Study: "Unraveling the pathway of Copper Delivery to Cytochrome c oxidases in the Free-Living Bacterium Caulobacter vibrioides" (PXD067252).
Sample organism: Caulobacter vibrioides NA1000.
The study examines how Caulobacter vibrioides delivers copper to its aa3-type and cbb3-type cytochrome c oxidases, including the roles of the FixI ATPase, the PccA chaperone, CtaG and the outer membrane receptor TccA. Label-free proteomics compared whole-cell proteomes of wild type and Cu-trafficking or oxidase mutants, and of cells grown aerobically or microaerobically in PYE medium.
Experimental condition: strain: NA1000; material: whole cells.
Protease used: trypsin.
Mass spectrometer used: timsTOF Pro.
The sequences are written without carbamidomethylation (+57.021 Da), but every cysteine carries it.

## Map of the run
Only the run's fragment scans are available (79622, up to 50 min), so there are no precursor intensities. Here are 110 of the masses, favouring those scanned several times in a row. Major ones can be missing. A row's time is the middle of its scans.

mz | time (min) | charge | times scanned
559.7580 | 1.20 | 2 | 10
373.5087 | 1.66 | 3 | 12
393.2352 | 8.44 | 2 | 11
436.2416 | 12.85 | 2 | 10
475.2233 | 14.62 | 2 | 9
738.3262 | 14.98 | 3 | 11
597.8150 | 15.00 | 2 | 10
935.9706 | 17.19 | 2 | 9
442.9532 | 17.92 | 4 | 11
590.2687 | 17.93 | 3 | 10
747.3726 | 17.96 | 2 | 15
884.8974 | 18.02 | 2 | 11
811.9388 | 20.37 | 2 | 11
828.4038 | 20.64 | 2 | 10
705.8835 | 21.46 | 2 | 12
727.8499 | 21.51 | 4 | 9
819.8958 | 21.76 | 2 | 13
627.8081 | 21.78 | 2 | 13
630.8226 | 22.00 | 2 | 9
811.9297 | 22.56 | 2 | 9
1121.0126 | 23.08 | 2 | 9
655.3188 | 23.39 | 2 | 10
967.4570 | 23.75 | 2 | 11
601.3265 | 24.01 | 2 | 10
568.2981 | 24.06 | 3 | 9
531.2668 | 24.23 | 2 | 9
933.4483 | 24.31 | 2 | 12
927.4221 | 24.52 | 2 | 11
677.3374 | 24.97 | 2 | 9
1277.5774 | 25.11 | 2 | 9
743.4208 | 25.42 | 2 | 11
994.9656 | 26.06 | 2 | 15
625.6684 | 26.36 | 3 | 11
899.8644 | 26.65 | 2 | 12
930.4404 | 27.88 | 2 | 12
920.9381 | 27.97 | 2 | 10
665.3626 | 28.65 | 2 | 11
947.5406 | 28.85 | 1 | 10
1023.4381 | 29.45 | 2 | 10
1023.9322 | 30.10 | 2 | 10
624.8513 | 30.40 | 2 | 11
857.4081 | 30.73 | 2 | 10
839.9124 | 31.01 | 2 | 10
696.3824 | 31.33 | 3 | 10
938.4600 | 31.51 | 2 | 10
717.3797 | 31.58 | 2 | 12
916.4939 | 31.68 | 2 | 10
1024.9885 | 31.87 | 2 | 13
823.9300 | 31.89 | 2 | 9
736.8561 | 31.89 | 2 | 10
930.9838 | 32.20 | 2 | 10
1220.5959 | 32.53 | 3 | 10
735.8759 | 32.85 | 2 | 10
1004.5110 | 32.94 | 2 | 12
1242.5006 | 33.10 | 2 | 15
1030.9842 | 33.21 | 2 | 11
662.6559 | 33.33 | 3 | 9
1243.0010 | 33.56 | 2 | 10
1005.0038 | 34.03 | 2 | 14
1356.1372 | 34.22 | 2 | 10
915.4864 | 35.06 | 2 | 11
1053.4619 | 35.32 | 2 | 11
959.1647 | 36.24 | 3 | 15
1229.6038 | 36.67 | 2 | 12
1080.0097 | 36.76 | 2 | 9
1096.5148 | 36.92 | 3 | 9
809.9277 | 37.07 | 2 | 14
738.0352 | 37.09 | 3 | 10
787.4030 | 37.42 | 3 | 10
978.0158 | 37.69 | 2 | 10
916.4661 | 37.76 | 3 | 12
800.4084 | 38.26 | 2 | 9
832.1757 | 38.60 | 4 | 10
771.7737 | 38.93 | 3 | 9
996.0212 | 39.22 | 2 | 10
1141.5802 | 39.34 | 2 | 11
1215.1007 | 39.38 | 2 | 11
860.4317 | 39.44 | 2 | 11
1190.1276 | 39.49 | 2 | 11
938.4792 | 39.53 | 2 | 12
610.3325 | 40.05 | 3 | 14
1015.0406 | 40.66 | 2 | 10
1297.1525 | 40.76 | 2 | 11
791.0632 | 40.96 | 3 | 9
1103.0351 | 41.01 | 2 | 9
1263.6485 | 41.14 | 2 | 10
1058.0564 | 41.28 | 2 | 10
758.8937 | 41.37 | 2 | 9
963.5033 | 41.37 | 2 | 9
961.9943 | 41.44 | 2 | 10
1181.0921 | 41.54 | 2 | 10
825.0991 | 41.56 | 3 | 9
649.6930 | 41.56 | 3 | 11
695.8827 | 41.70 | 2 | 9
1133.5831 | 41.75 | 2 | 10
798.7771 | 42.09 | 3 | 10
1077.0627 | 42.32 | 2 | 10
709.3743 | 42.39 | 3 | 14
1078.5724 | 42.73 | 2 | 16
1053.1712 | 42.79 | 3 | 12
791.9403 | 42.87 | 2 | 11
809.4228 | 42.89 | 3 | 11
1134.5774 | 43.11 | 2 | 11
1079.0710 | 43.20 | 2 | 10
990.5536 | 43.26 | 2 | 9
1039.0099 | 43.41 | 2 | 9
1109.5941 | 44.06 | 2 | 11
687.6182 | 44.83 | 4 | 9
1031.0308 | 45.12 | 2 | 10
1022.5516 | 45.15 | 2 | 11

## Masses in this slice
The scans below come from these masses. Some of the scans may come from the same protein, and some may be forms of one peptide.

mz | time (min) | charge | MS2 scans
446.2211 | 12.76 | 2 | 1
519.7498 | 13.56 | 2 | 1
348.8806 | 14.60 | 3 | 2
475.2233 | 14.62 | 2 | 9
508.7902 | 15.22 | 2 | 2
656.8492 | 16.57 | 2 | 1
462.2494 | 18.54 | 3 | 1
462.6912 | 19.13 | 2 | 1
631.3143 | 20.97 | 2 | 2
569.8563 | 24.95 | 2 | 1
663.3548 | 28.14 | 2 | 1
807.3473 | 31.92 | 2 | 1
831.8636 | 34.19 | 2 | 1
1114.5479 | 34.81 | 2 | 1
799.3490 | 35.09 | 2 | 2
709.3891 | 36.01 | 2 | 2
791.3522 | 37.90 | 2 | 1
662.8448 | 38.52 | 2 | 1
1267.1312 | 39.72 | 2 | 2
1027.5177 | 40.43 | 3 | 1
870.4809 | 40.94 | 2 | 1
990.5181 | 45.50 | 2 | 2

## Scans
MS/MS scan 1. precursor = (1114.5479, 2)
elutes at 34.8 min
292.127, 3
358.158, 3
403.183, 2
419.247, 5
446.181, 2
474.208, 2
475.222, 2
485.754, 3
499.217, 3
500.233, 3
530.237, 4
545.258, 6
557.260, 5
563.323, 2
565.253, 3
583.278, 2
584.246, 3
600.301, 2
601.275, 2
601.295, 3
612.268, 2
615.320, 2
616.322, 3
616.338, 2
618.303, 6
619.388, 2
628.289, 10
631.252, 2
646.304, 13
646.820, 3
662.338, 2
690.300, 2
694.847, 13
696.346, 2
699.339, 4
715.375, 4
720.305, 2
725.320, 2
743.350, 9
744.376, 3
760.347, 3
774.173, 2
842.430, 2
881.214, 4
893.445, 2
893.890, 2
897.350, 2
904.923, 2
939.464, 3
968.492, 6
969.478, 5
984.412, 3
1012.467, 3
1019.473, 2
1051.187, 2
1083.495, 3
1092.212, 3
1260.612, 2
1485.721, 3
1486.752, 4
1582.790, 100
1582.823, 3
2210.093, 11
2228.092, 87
Annotated peaks: {"y8": 968.492, "y12^2+": 694.847, "y13 +P": 1485.721, "y14 +P": 1582.790, "y15^2+ +T": 842.430, "b4": 403.183, "b6 +AA": 545.258, "b7 +T": 646.304, "b8 +P": 743.350, "b13": 1260.612, "b7-18": 628.289, "p": 2228.092}
Suggested sequence: LSSDAATPPPPPEPPPEEPFR
Estimated probability: 0.90
From: Multimodular transpeptidase-transglycosylase PbpC (pbpC, A0A0H3CES2)

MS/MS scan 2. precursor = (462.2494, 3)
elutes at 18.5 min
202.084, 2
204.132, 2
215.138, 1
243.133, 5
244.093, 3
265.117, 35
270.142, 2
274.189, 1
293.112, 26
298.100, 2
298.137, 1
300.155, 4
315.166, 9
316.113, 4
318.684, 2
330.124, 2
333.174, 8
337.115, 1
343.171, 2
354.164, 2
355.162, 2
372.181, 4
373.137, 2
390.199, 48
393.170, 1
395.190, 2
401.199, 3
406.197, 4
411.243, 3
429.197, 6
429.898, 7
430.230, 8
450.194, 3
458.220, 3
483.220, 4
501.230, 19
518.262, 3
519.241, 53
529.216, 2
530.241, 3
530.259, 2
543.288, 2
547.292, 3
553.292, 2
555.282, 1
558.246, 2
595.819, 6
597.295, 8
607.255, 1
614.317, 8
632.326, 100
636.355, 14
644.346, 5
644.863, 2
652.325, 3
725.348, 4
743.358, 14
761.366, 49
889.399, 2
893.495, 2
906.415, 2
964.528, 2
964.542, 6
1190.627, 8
Annotated peaks: {"y2 +VR": 274.189, "y3 +H": 411.243, "y5 +PQ": 636.355, "y5^2+": 318.684, "y7 +EK": 893.495, "y8 +A": 964.528, "y9^2+ +E": 547.292, "y10 +P": 1190.627, "y10^2+": 595.819, "y11^2+ +P": 644.346, "y11^3+": 429.898, "b11-17^2+": 597.295, "y11^3+ 13C": 430.230}
Suggested sequence: PPPEAEKPQHVR
Estimated probability: 0.90
From: Iron-sulfur cluster carrier protein (CCNA_02180, A0A0H3CBE0)

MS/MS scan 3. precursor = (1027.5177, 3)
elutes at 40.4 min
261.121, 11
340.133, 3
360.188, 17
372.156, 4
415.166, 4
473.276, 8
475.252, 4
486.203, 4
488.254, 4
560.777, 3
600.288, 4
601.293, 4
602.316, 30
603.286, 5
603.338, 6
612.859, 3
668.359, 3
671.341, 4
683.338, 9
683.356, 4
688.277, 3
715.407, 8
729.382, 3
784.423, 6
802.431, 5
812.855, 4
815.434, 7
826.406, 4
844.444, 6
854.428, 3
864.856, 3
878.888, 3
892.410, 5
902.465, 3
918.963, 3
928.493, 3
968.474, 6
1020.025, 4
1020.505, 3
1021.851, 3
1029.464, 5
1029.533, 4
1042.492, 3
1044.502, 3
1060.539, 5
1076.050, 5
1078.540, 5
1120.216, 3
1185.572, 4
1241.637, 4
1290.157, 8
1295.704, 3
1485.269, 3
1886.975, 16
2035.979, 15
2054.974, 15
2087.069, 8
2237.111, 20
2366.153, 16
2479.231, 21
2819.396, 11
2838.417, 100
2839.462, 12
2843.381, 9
Annotated peaks: {"y6": 683.338, "y17^2+": 968.474, "y20 +SIT": 2237.111, "y21 +E": 2366.153, "y22 +I": 2479.231, "y25 +PYV": 2838.417, "b5": 602.316, "b6 +I": 715.407, "b7 +E": 844.444, "y10-18^2+": 603.286, "p-17^3+": 1021.851, "PY internal": 261.121, "PYVI internal": 473.276}
Suggested sequence: IEPYVIESITTQGGQQIFQHQPPQGER
Estimated probability: 0.60
From: Multimodular transpeptidase-transglycosylase PbpC (pbpC, A0A0H3CES2), if the peptide is right

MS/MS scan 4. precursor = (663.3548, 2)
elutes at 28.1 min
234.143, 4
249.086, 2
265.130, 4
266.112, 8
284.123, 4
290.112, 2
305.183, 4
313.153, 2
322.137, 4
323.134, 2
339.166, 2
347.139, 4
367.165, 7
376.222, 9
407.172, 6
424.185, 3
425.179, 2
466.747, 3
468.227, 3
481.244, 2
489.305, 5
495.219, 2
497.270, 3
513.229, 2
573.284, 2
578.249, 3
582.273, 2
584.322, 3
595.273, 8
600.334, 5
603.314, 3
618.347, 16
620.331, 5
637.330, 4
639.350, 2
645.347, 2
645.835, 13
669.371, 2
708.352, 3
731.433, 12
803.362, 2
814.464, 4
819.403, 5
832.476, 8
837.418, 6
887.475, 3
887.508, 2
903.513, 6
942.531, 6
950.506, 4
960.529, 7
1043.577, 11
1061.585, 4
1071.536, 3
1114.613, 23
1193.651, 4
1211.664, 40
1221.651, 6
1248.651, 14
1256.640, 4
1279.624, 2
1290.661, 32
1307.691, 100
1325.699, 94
Annotated peaks: {"y2 +SK": 234.143, "y3 +A": 305.183, "y4 +A": 376.222, "y5 +I": 489.305, "y6 +E": 618.347, "y7 +I": 731.433, "y8 +T": 832.476, "y9 +A": 903.513, "y10 +G": 960.529, "y11 +T(-18.01)": 1043.577, "y12 +A": 1114.613, "y13 +P": 1211.664, "b7": 595.273, "b9 +IE": 837.418, "b10 +I": 950.506, "y6-18": 600.334, "y8-18": 814.464, "y10-18": 942.531, "y13-18": 1193.651, "b3-18": 265.130, "b3-17": 266.112, "b7-17": 578.249, "b9-18": 819.403, "T(-18.01)GAT internal": 313.153, "PAT(-18.01)GAT internal": 481.244}
Suggested sequence: NPAT(-18.01)GATIEIAASK
Estimated probability: 0.50
Alternatives: NPATGAT(-18.01)IEIAASK 0.35
From: DNA-binding protein HU (CCNA_02416, A0A0H3CAE3)

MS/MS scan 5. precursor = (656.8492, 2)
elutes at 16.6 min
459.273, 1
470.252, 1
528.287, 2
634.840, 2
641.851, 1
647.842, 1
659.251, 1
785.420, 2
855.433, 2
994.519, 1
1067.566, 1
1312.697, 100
Annotated peaks: {"y5": 528.287, "y8 +PTE": 855.433, "b7": 785.420, "b9^2+ +GP": 470.252, "b10 +Q": 1067.566, "y9-17": 994.519, "p-18^2+": 647.842, "p": 1312.697}
Suggested sequence: SLTRPTEGPQAR
Estimated probability: 0.90
From: Methyltransferase (CCNA_01388, A0A0H3C786)

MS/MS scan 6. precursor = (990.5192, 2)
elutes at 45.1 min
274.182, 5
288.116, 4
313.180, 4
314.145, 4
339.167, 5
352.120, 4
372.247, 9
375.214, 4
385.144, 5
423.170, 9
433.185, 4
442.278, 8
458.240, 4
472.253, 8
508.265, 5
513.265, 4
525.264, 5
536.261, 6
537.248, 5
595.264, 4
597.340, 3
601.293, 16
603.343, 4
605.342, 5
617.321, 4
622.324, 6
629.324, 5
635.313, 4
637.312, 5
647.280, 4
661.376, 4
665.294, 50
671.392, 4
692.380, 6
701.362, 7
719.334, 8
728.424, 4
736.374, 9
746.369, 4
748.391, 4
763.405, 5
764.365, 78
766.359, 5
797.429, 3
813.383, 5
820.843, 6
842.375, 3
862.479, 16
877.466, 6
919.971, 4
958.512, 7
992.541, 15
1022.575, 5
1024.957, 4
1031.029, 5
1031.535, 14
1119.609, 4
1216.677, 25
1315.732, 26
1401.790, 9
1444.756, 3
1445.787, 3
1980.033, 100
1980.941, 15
Annotated peaks: {"y2 +VR": 274.182, "y4 +AP": 442.278, "y5 +Y": 605.342, "y6 +S": 692.380, "y7 +A": 763.405, "y8 +V": 862.479, "y11 +ASV": 1119.609, "y12 +P": 1216.677, "y13 +V": 1315.732, "y14 +E": 1444.756, "b4": 423.170, "b5 +L": 536.261, "b6 +E": 665.294, "b7 +V": 764.365, "y10-17": 1031.535, "b5-64": 472.253, "b6-18": 647.280, "b7-18": 746.369, "a7": 736.374, "p-64^2+": 958.512, "p": 1980.033}
Suggested sequence: AGFM(+15.99)LEVPASVVASYAPVR
Estimated probability: 0.99
From: Iron-sulfur cluster carrier protein (CCNA_02180, A0A0H3CBE0)

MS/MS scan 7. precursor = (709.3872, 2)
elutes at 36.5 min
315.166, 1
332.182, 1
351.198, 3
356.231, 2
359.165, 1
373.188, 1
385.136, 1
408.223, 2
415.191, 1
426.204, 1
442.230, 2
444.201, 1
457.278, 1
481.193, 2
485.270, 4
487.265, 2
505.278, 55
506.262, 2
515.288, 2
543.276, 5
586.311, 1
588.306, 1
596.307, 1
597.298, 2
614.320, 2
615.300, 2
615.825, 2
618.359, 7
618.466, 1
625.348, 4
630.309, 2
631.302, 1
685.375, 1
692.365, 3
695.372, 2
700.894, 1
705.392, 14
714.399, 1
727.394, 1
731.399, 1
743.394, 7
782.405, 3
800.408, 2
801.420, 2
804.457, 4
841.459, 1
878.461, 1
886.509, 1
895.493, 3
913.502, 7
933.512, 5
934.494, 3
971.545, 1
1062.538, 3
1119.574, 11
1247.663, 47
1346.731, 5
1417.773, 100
Annotated peaks: {"y3 +FGK": 351.198, "y4 +G": 408.223, "y5 +P": 505.278, "y6 +I": 618.359, "y7 +S": 705.392, "y8 +V": 804.457, "y9 +E": 933.512, "y10 +E": 1062.538, "y11 +G": 1119.574, "y12 +K": 1247.663, "y13 +V": 1346.731, "b4": 356.231, "b5 +E": 485.270, "b6 +E": 614.320, "b8 +VS": 800.408, "b9 +I": 913.502, "y12-17^2+": 615.825, "b6-18": 596.307, "b6-17": 597.298, "b7-18": 695.372, "b8-18": 782.405, "b9-18": 895.493, "a5": 457.278, "p": 1417.773, "KGE internal": 315.166}
Suggested sequence: AVKGEEVSIPGFGK
Estimated probability: 0.99
From: DNA-binding protein HU (CCNA_02416, A0A0H3CAE3)

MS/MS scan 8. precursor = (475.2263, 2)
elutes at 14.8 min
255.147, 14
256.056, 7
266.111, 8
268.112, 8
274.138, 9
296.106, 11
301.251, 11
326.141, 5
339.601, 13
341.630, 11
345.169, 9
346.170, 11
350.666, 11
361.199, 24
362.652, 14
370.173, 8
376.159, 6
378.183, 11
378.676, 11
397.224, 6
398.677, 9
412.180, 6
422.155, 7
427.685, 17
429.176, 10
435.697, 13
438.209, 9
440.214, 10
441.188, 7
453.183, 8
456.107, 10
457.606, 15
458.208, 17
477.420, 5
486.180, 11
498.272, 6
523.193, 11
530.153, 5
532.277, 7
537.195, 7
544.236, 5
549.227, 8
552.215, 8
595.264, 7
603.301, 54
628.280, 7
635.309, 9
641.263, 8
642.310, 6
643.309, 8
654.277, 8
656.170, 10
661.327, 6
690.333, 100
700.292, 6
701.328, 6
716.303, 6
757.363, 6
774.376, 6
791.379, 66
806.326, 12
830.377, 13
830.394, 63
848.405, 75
Annotated peaks: {"y2 +WR": 361.199, "y4 +QN": 603.301, "y5 +S": 690.333, "y6 +T": 791.379, "y7 +G": 848.405, "y7-18": 830.394}
Suggested sequence: TGTSQNWR
Estimated probability: 0.99
From: Multimodular transpeptidase-transglycosylase PbpC (pbpC, A0A0H3CES2)

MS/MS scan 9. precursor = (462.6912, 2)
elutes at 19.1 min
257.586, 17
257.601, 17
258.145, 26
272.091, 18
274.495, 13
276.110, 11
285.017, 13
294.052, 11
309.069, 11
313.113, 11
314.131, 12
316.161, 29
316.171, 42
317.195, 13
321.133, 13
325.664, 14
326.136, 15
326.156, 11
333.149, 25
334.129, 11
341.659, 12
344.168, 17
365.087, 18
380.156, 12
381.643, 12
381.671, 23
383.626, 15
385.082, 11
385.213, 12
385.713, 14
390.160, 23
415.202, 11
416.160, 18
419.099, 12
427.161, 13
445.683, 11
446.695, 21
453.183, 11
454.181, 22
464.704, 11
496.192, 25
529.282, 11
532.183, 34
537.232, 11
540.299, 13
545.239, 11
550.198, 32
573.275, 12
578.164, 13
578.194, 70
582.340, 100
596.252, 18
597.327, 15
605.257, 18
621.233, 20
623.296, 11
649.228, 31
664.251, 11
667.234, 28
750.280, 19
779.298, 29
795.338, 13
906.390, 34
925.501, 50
Annotated peaks: no assignments
Suggested sequence: unknown

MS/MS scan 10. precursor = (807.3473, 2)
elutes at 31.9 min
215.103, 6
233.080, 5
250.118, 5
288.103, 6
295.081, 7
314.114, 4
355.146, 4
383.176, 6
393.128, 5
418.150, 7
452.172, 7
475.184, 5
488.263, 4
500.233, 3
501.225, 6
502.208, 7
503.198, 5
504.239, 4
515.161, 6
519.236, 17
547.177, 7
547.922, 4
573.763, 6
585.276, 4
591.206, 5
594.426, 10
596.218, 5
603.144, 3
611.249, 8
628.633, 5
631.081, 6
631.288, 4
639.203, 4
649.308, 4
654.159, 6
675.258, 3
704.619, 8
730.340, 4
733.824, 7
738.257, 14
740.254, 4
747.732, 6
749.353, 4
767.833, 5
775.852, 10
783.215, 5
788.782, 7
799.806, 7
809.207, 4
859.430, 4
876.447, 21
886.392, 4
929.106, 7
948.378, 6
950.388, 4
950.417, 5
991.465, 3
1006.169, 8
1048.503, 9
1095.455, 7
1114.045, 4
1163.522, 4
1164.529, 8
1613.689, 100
Annotated peaks: {"y4": 519.236, "y7 +PLF": 876.447, "y8 +D": 991.465, "y9 +G": 1048.503, "y10 +D": 1163.522, "y13^2+ +M(+15.99)GV": 733.824, "b2 +M(+15.99)M(+15.99)": 295.081, "b7": 738.257, "b9 +PL": 948.378, "b10 +F": 1095.455, "y4-18": 501.225, "y4-17": 502.208, "y7-17": 859.430, "b3-64": 288.103, "p": 1613.689, "PLFENE internal": 730.340}
Suggested sequence: M(+15.99)M(+15.99)GVDGDPLFENEK
Estimated probability: 0.99
From: Iron-sulfur cluster carrier protein (CCNA_02180, A0A0H3CBE0)

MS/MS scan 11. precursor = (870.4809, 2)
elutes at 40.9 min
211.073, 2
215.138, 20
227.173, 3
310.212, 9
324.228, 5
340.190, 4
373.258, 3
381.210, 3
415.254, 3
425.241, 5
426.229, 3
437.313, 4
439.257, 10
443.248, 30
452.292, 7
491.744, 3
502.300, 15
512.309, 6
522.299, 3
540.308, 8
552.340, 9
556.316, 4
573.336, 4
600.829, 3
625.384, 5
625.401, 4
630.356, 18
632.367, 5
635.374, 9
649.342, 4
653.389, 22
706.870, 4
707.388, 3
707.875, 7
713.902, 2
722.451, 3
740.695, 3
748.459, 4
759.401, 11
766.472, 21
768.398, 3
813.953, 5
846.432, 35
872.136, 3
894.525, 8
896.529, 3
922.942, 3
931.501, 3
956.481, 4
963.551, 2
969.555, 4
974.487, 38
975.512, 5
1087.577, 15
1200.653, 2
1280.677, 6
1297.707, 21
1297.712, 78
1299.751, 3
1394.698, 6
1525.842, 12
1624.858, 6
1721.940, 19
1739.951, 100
Annotated peaks: {"y3 +VVR": 373.258, "y4 +E": 502.300, "y5 +A": 573.336, "y6 +G": 630.356, "y7 +E": 759.401, "y8 +S": 846.432, "y9 +Q": 974.487, "y10 +L": 1087.577, "y11 +L": 1200.653, "y11^2+": 600.829, "y12 +P": 1297.712, "y13^2+ +D": 706.870, "y14 +I": 1525.842, "y15^2+ +T": 813.953, "b2 +LT": 215.138, "b4 +ID": 443.248, "b5 +P": 540.308, "b6 +L": 653.389, "b7 +L": 766.472, "b8 +Q": 894.525, "y5-17": 556.316, "y9-18": 956.481, "y12-17": 1280.677, "b3-18": 310.212, "b4-18": 425.241, "b5-18": 522.299, "b6-18": 635.374, "b7-18": 748.459, "b9-18": 963.551, "a4": 415.254, "a5": 512.309, "p": 1739.951, "PLL internal": 324.228, "IDPL internal": 439.257}
Suggested sequence: LTIDPLLQSEGAEVVR
Estimated probability: 0.99
From: Multimodular transpeptidase-transglycosylase PbpC (pbpC, A0A0H3CES2)

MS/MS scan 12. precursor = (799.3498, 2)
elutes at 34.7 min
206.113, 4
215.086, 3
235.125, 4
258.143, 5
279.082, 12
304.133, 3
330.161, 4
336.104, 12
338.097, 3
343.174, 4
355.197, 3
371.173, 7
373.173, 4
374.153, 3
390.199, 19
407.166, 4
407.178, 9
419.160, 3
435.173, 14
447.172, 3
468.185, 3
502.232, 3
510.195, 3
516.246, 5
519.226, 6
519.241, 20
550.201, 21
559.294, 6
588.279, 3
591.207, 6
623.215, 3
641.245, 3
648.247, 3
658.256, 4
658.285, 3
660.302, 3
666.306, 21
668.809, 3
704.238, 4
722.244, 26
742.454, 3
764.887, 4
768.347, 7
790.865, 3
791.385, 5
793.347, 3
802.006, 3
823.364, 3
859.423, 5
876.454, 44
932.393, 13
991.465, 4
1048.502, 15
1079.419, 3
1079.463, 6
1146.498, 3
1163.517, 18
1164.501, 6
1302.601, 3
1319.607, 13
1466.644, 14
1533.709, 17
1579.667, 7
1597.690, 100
Relative to scan 10, the neutral mass is about 16.00 Da lighter. Shared peaks include that scan's y4, y7, y8, y9 and y10. Moved by the same mass: that scan's b2 to 279.082, b7 to 722.244, b9 to 932.393, b10 to 1079.463.
Annotated peaks: {"y3 +NEK": 390.199, "y4 +E": 519.241, "y5 +F": 666.306, "y7 +PL": 876.454, "y8 +D": 991.465, "y9 +G": 1048.502, "y10 +D": 1163.517, "y12 +GV": 1319.607, "y12^2+": 660.302, "y13 +M(+15.99)": 1466.644, "b2 +MM(+15.99)": 279.082, "b3 +G": 336.104, "b4 +V": 435.173, "b5 +D": 550.201, "b7 +GD": 722.244, "b9 +PL": 932.393, "b10 +F": 1079.463, "y2-18": 258.143, "y3-17": 373.173, "y7-17": 859.423, "y9-17^2+": 516.246, "y10-17": 1146.498, "y12-17": 1302.601, "b2-64": 215.086, "b4-64": 371.173, "b7-18": 704.238, "a4": 407.178, "p": 1597.690, "M(+15.99)GV internal": 304.133, "M(+15.99)GVD internal": 419.160}
Suggested sequence: MM(+15.99)GVDGDPLFENEK
Estimated probability: 0.70
Alternatives: M(+15.99)MGVDGDPLFENEK 0.25
From: Iron-sulfur cluster carrier protein (CCNA_02180, A0A0H3CBE0)

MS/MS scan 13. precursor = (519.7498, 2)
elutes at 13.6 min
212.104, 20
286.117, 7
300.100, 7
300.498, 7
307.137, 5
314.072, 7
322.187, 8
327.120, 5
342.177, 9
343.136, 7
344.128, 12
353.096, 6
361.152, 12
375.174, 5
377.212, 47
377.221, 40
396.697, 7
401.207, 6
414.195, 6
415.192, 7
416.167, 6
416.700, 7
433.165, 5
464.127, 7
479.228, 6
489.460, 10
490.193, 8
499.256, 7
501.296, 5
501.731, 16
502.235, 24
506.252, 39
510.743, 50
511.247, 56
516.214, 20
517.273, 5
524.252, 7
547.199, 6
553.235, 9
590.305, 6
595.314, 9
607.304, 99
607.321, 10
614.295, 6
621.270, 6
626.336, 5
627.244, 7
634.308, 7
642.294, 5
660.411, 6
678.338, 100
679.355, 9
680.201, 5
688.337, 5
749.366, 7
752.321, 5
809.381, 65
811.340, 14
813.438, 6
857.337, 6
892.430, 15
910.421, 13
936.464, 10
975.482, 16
Annotated peaks: {"y3 +TTR": 377.212, "y4 +E": 506.252, "y5 +T": 607.304, "y6 +A": 678.338, "y7 +M": 809.381, "y8 +T": 910.421, "b3 +QTM": 361.152, "y8-18": 892.430, "b2-18": 212.104, "b3-18": 343.136, "b3-17": 344.128, "b5-17": 516.214, "p-18^2+": 510.743, "p-18^2+ 13C": 511.247}
Suggested sequence: QTMATETTR
Estimated probability: 0.99
From: Multimodular transpeptidase-transglycosylase PbpC (pbpC, A0A0H3CES2)

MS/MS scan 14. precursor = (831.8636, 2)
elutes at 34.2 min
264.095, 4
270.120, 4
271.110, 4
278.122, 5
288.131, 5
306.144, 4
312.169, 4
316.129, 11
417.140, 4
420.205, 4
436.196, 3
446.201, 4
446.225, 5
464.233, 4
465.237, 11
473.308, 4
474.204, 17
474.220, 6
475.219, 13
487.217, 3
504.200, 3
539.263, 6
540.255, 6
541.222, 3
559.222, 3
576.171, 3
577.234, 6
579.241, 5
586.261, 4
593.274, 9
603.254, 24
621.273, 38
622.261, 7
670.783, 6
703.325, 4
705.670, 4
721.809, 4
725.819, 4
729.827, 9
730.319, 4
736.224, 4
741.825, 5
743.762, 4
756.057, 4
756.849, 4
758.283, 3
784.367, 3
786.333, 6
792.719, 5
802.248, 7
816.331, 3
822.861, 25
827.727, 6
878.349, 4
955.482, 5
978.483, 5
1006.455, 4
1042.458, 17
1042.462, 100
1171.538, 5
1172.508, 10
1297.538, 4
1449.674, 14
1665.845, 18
Annotated peaks: {"y5": 539.263, "y9": 1042.458, "y10^2+ +E": 586.261, "y12^2+ +TW": 729.827, "b3 +FGT": 306.144, "b5 +WE": 621.273, "y11-17^2+": 670.783, "b4-18": 474.220, "b5-18": 603.254, "a5": 593.274, "p-18^2+": 822.861, "GTWE internal": 474.204}
Suggested sequence: FGTWEPENYSGGYR
Estimated probability: 0.90
From: Multimodular transpeptidase-transglycosylase PbpC (pbpC, A0A0H3CES2)

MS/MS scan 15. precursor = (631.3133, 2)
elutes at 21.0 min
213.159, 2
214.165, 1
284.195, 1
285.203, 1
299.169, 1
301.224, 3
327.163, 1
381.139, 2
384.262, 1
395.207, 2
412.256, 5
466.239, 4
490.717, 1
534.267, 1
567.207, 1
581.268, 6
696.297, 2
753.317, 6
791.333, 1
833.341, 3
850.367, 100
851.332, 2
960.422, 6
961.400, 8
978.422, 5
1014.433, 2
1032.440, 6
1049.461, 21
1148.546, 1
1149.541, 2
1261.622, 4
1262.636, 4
Annotated peaks: {"y3 +YGR": 395.207, "y4 +A": 466.239, "y5 +D": 581.268, "y6 +D": 696.297, "y7 +G": 753.317, "y8 +P": 850.367, "y9 +Q": 978.422, "y10 +A": 1049.461, "y11 +V": 1148.546, "b2 +IV": 213.159, "b3 +A": 284.195, "b4 +Q": 412.256, "y8-17": 833.341, "y9-18": 960.422, "y9-17": 961.400, "y10-17": 1032.440, "a4": 384.262, "p": 1261.622, "VAQ internal": 299.169, "y11 13C": 1149.541, "p 13C": 1262.636}
Suggested sequence: IVAQPGDDAYGR
Estimated probability: 0.99
From: Ribosomal RNA small subunit methyltransferase A (rsmA, Q9A7N5)

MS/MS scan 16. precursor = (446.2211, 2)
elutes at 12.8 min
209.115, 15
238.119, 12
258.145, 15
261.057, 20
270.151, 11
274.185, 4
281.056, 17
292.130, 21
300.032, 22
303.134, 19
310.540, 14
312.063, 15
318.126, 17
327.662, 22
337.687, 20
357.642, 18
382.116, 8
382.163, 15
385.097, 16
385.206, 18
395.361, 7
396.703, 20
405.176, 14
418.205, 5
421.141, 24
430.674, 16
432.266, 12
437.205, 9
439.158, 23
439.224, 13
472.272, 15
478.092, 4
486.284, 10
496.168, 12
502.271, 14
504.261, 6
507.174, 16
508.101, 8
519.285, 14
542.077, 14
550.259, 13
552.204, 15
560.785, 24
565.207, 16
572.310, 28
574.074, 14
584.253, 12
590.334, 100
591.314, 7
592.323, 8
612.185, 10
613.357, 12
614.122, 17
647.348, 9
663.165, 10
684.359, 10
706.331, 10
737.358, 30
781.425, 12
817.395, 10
Annotated peaks: {"y2 +VR": 274.185, "y5 +SSA": 519.285, "y6 +A": 590.334, "y7 +M(+15.99)": 737.358, "y5-17": 502.271, "y6-18": 572.310, "y8-17": 817.395, "b3-64": 238.119, "SAV internal": 258.145}
Suggested sequence: GPM(+15.99)ASSAVR
Estimated probability: 0.98
From: Iron-sulfur cluster carrier protein (CCNA_02180, A0A0H3CBE0)

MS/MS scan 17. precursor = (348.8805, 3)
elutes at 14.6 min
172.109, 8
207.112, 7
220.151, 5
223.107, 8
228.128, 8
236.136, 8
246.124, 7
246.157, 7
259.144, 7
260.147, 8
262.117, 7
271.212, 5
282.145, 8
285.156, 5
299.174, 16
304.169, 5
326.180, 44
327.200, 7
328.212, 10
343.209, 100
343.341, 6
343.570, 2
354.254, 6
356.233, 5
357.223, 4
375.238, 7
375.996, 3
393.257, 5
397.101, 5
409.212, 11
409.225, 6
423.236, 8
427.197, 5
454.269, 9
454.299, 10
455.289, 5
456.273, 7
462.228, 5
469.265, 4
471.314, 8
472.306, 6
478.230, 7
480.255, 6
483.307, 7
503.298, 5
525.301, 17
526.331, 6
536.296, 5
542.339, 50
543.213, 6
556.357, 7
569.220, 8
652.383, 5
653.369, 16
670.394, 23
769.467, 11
Annotated peaks: {"y2 +AR": 246.157, "y3 +P": 343.209, "y3^2+": 172.109, "y5 +AK": 542.339, "y6 +Q": 670.394, "y7 +V": 769.467, "b3 +FKV": 375.238, "b4 +Q": 503.298, "y3-17": 326.180, "y6-17": 653.369, "b2-17": 259.144, "b3-18": 357.223, "VQA internal": 299.174}
Suggested sequence: FKVQAKPAR
Estimated probability: 0.99
From: DNA-binding protein HU (CCNA_02416, A0A0H3CAE3)

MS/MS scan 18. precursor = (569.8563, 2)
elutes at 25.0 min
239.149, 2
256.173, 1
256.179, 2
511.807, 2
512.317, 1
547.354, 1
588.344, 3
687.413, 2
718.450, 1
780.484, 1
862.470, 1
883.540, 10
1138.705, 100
Annotated peaks: {"y6": 588.344, "y7 +V": 687.413, "y9 +PV": 883.540, "b2 +VR": 256.179, "b8": 780.484, "y10-17^2+": 511.807, "b2-17": 239.149, "p": 1138.705}
Suggested sequence: VRPVVAASLAR
Estimated probability: 0.90
From: Methyltransferase (CCNA_01388, A0A0H3C786)

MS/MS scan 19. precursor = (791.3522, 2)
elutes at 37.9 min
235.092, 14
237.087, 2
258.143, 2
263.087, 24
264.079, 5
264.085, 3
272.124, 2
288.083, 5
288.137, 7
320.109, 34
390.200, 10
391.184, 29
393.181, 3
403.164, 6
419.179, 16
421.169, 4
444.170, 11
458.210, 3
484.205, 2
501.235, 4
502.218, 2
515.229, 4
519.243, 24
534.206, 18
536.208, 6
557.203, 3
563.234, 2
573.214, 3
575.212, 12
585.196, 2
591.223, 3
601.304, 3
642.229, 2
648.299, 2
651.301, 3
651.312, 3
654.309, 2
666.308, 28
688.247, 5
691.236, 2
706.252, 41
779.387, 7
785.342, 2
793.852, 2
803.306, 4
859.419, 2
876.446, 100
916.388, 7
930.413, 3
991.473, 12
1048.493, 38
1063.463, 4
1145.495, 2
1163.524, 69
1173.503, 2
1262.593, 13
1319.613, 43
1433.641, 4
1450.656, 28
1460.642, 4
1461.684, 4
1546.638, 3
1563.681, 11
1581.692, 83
Against scan 10, this peptide measures about 31.99 Da lighter. The peaks in common include scan 10's y4, y7, y8, y9 and y10. Moved by the same mass: that scan's b2 to 263.087, b7 to 706.252, b9 to 916.388, b10 to 1063.463.
Annotated peaks: {"y3 +NEK": 390.200, "y4 +E": 519.243, "y5 +F": 666.308, "y6 +L": 779.387, "y7 +P": 876.446, "y8 +D": 991.473, "y9 +G": 1048.493, "y10 +D": 1163.524, "y11 +V": 1262.593, "y12 +G": 1319.613, "y13 +M": 1450.656, "b2 +MM": 263.087, "b3 +G": 320.109, "b4 +V": 419.179, "b5 +D": 534.206, "b6 +G": 591.223, "b7 +D": 706.252, "b8 +P": 803.306, "b9 +L": 916.388, "b10 +F": 1063.463, "y2-18": 258.143, "y4-18": 501.235, "y4-17": 502.218, "y5-18": 648.299, "y7-17": 859.419, "y10-18": 1145.495, "y12-18^2+": 651.301, "y13-17": 1433.641, "b6-18": 573.214, "b7-18": 688.247, "a2": 235.092, "a4": 391.184, "a6": 563.234, "p": 1581.692, "GVD internal": 272.124, "DGD internal": 288.083, "MGV internal": 288.137, "MGVD internal": 403.164}
Suggested sequence: MMGVDGDPLFENEK
Estimated probability: 0.99
From: Iron-sulfur cluster carrier protein (CCNA_02180, A0A0H3CBE0)

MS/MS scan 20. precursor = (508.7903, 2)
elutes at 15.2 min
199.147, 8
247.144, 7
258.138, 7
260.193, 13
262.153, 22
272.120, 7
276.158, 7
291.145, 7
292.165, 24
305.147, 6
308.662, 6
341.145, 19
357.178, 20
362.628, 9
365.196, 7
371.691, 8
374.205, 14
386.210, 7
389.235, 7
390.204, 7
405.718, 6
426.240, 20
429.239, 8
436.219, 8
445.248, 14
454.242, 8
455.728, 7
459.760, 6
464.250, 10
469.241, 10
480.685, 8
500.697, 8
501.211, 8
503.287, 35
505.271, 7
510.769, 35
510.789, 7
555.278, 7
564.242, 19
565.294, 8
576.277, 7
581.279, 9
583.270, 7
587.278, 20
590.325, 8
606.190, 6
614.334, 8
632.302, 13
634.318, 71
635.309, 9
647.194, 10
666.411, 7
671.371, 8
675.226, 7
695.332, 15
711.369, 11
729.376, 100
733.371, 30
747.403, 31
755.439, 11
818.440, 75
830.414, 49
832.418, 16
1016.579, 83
Annotated peaks: {"y2 +SR": 262.153, "y4 +KD": 505.271, "y5 +E": 634.318, "y6 +I": 747.403, "y6^2+": 374.205, "y7 +A": 818.440, "b2 +VV": 199.147, "b7": 755.439, "y5-18^2+": 308.662, "y6-18^2+": 365.196, "p": 1016.579}
Suggested sequence: VVAIEKDSR
Estimated probability: 0.99
From: Ribosomal RNA small subunit methyltransferase A (rsmA, Q9A7N5)

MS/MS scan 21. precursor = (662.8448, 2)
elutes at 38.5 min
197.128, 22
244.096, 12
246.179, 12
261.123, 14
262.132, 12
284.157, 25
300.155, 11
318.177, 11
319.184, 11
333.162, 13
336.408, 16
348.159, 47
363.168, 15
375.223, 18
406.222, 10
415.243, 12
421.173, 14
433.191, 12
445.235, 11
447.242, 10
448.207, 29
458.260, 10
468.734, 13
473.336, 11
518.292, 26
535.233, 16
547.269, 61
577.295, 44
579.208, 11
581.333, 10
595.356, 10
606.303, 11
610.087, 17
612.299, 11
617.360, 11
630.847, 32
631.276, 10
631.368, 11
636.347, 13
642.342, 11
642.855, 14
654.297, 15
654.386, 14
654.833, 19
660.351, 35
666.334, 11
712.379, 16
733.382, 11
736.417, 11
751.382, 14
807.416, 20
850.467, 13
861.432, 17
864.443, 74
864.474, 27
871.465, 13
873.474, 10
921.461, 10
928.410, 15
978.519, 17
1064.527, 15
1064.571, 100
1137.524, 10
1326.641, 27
Annotated peaks: {"y4": 448.207, "y5 +V": 547.269, "y6 +I": 660.351, "y7 +F": 807.416, "y8 +G": 864.443, "y10 +SI": 1064.571, "y11^2+ +M(+15.99)": 606.303, "b2 +LM(+15.99)": 261.123, "b3 +S": 348.159, "y6-18": 642.342, "b2-64": 197.128, "b3-64": 284.157, "p-64^2+": 630.847}
Suggested sequence: LM(+15.99)SIGFIVDEGK
Estimated probability: 0.99
From: Iron-sulfur cluster carrier protein (CCNA_02180, A0A0H3CBE0)

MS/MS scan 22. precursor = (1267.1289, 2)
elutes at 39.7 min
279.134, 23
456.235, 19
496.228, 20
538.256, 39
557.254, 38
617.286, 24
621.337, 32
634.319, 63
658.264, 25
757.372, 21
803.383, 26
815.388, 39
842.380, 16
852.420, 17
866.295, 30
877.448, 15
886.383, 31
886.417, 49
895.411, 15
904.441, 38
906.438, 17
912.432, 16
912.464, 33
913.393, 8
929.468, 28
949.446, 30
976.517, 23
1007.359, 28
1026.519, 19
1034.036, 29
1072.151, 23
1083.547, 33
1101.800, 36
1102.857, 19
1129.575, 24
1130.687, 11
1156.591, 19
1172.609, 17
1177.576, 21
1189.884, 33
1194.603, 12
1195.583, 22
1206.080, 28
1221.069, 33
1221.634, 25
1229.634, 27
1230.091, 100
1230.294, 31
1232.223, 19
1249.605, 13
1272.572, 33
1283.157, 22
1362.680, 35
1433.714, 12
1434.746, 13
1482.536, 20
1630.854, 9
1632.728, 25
Annotated peaks: {"y2 +PY": 279.134, "y7": 815.388, "y8 +P": 912.432, "y11 +PGQ": 1194.603, "y13 +PA": 1362.680, "y14 +A": 1433.714, "b8": 803.383, "b9 +T": 904.441, "y8-17": 895.411, "y11-17": 1177.576, "b9-18": 886.417}
Suggested sequence: AASELETTTPVAPAPGQPPPDNLPY
Estimated probability: 0.90
From: Multimodular transpeptidase-transglycosylase PbpC (pbpC, A0A0H3CES2)

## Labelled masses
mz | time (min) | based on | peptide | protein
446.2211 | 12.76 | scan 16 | GPM(+15.99)ASSAVR | Iron-sulfur cluster carrier protein (A0A0H3CBE0)
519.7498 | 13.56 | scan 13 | QTMATETTR | pbpC
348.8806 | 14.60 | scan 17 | FKVQAKPAR | DNA-binding protein HU (A0A0H3CAE3)
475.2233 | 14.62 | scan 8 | TGTSQNWR | pbpC
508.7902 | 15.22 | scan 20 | VVAIEKDSR | rsmA
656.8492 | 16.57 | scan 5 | SLTRPTEGPQAR | Methyltransferase (A0A0H3C786)
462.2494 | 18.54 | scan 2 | PPPEAEKPQHVR | Iron-sulfur cluster carrier protein (A0A0H3CBE0)
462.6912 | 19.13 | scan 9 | unlabelled | -
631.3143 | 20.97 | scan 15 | IVAQPGDDAYGR | rsmA
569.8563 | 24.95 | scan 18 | VRPVVAASLAR | Methyltransferase (A0A0H3C786)
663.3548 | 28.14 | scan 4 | NPAT(-18.01)GATIEIAASK (site uncertain) | DNA-binding protein HU (A0A0H3CAE3)
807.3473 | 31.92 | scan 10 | M(+15.99)M(+15.99)GVDGDPLFENEK | Iron-sulfur cluster carrier protein (A0A0H3CBE0)
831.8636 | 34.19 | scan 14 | FGTWEPENYSGGYR | pbpC
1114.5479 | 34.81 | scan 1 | LSSDAATPPPPPEPPPEEPFR | pbpC
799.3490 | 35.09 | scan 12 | MM(+15.99)GVDGDPLFENEK (site uncertain) | Iron-sulfur cluster carrier protein (A0A0H3CBE0)
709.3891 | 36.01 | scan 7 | AVKGEEVSIPGFGK | DNA-binding protein HU (A0A0H3CAE3)
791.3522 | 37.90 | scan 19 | MMGVDGDPLFENEK | Iron-sulfur cluster carrier protein (A0A0H3CBE0)
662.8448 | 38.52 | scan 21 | LM(+15.99)SIGFIVDEGK | Iron-sulfur cluster carrier protein (A0A0H3CBE0)
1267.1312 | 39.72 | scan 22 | AASELETTTPVAPAPGQPPPDNLPY | pbpC
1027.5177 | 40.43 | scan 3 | IEPYVIESITTQGGQQIFQHQPPQGER (uncertain) | pbpC, if the peptide is right
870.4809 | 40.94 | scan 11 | LTIDPLLQSEGAEVVR | pbpC
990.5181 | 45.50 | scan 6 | AGFM(+15.99)LEVPASVVASYAPVR | Iron-sulfur cluster carrier protein (A0A0H3CBE0)

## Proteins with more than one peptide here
- Scans 1, 8, 11, 13, 14 and 22: 6 peptides of Multimodular transpeptidase-transglycosylase PbpC (pbpC, A0A0H3CES2). These scans cover residues 47-67, 372-396, 467-480, 618-625 and 709-733 of its 733 residues. Scan 3 may belong here too.
- Scans 2, 6, 10, 12, 16, 19 and 21: 5 peptides of Iron-sulfur cluster carrier protein (CCNA_02180, A0A0H3CBE0). These scans cover residues 40-58, 105-116, 163-176, 187-198 and 204-212 of its 366 residues.
- Scans 4, 7 and 17: 3 peptides of DNA-binding protein HU (CCNA_02416, A0A0H3CAE3). These scans cover residues 37-59 and 63-76 of its 92 residues.
- Scans 5 and 18: 2 peptides of Methyltransferase (CCNA_01388, A0A0H3C786). These scans cover residues 40-51 and 269-279 of its 355 residues.
- Scans 15 and 20: 2 peptides of Ribosomal RNA small subunit methyltransferase A (rsmA, Q9A7N5). These scans cover residues 53-61 and 137-148 of its 258 residues.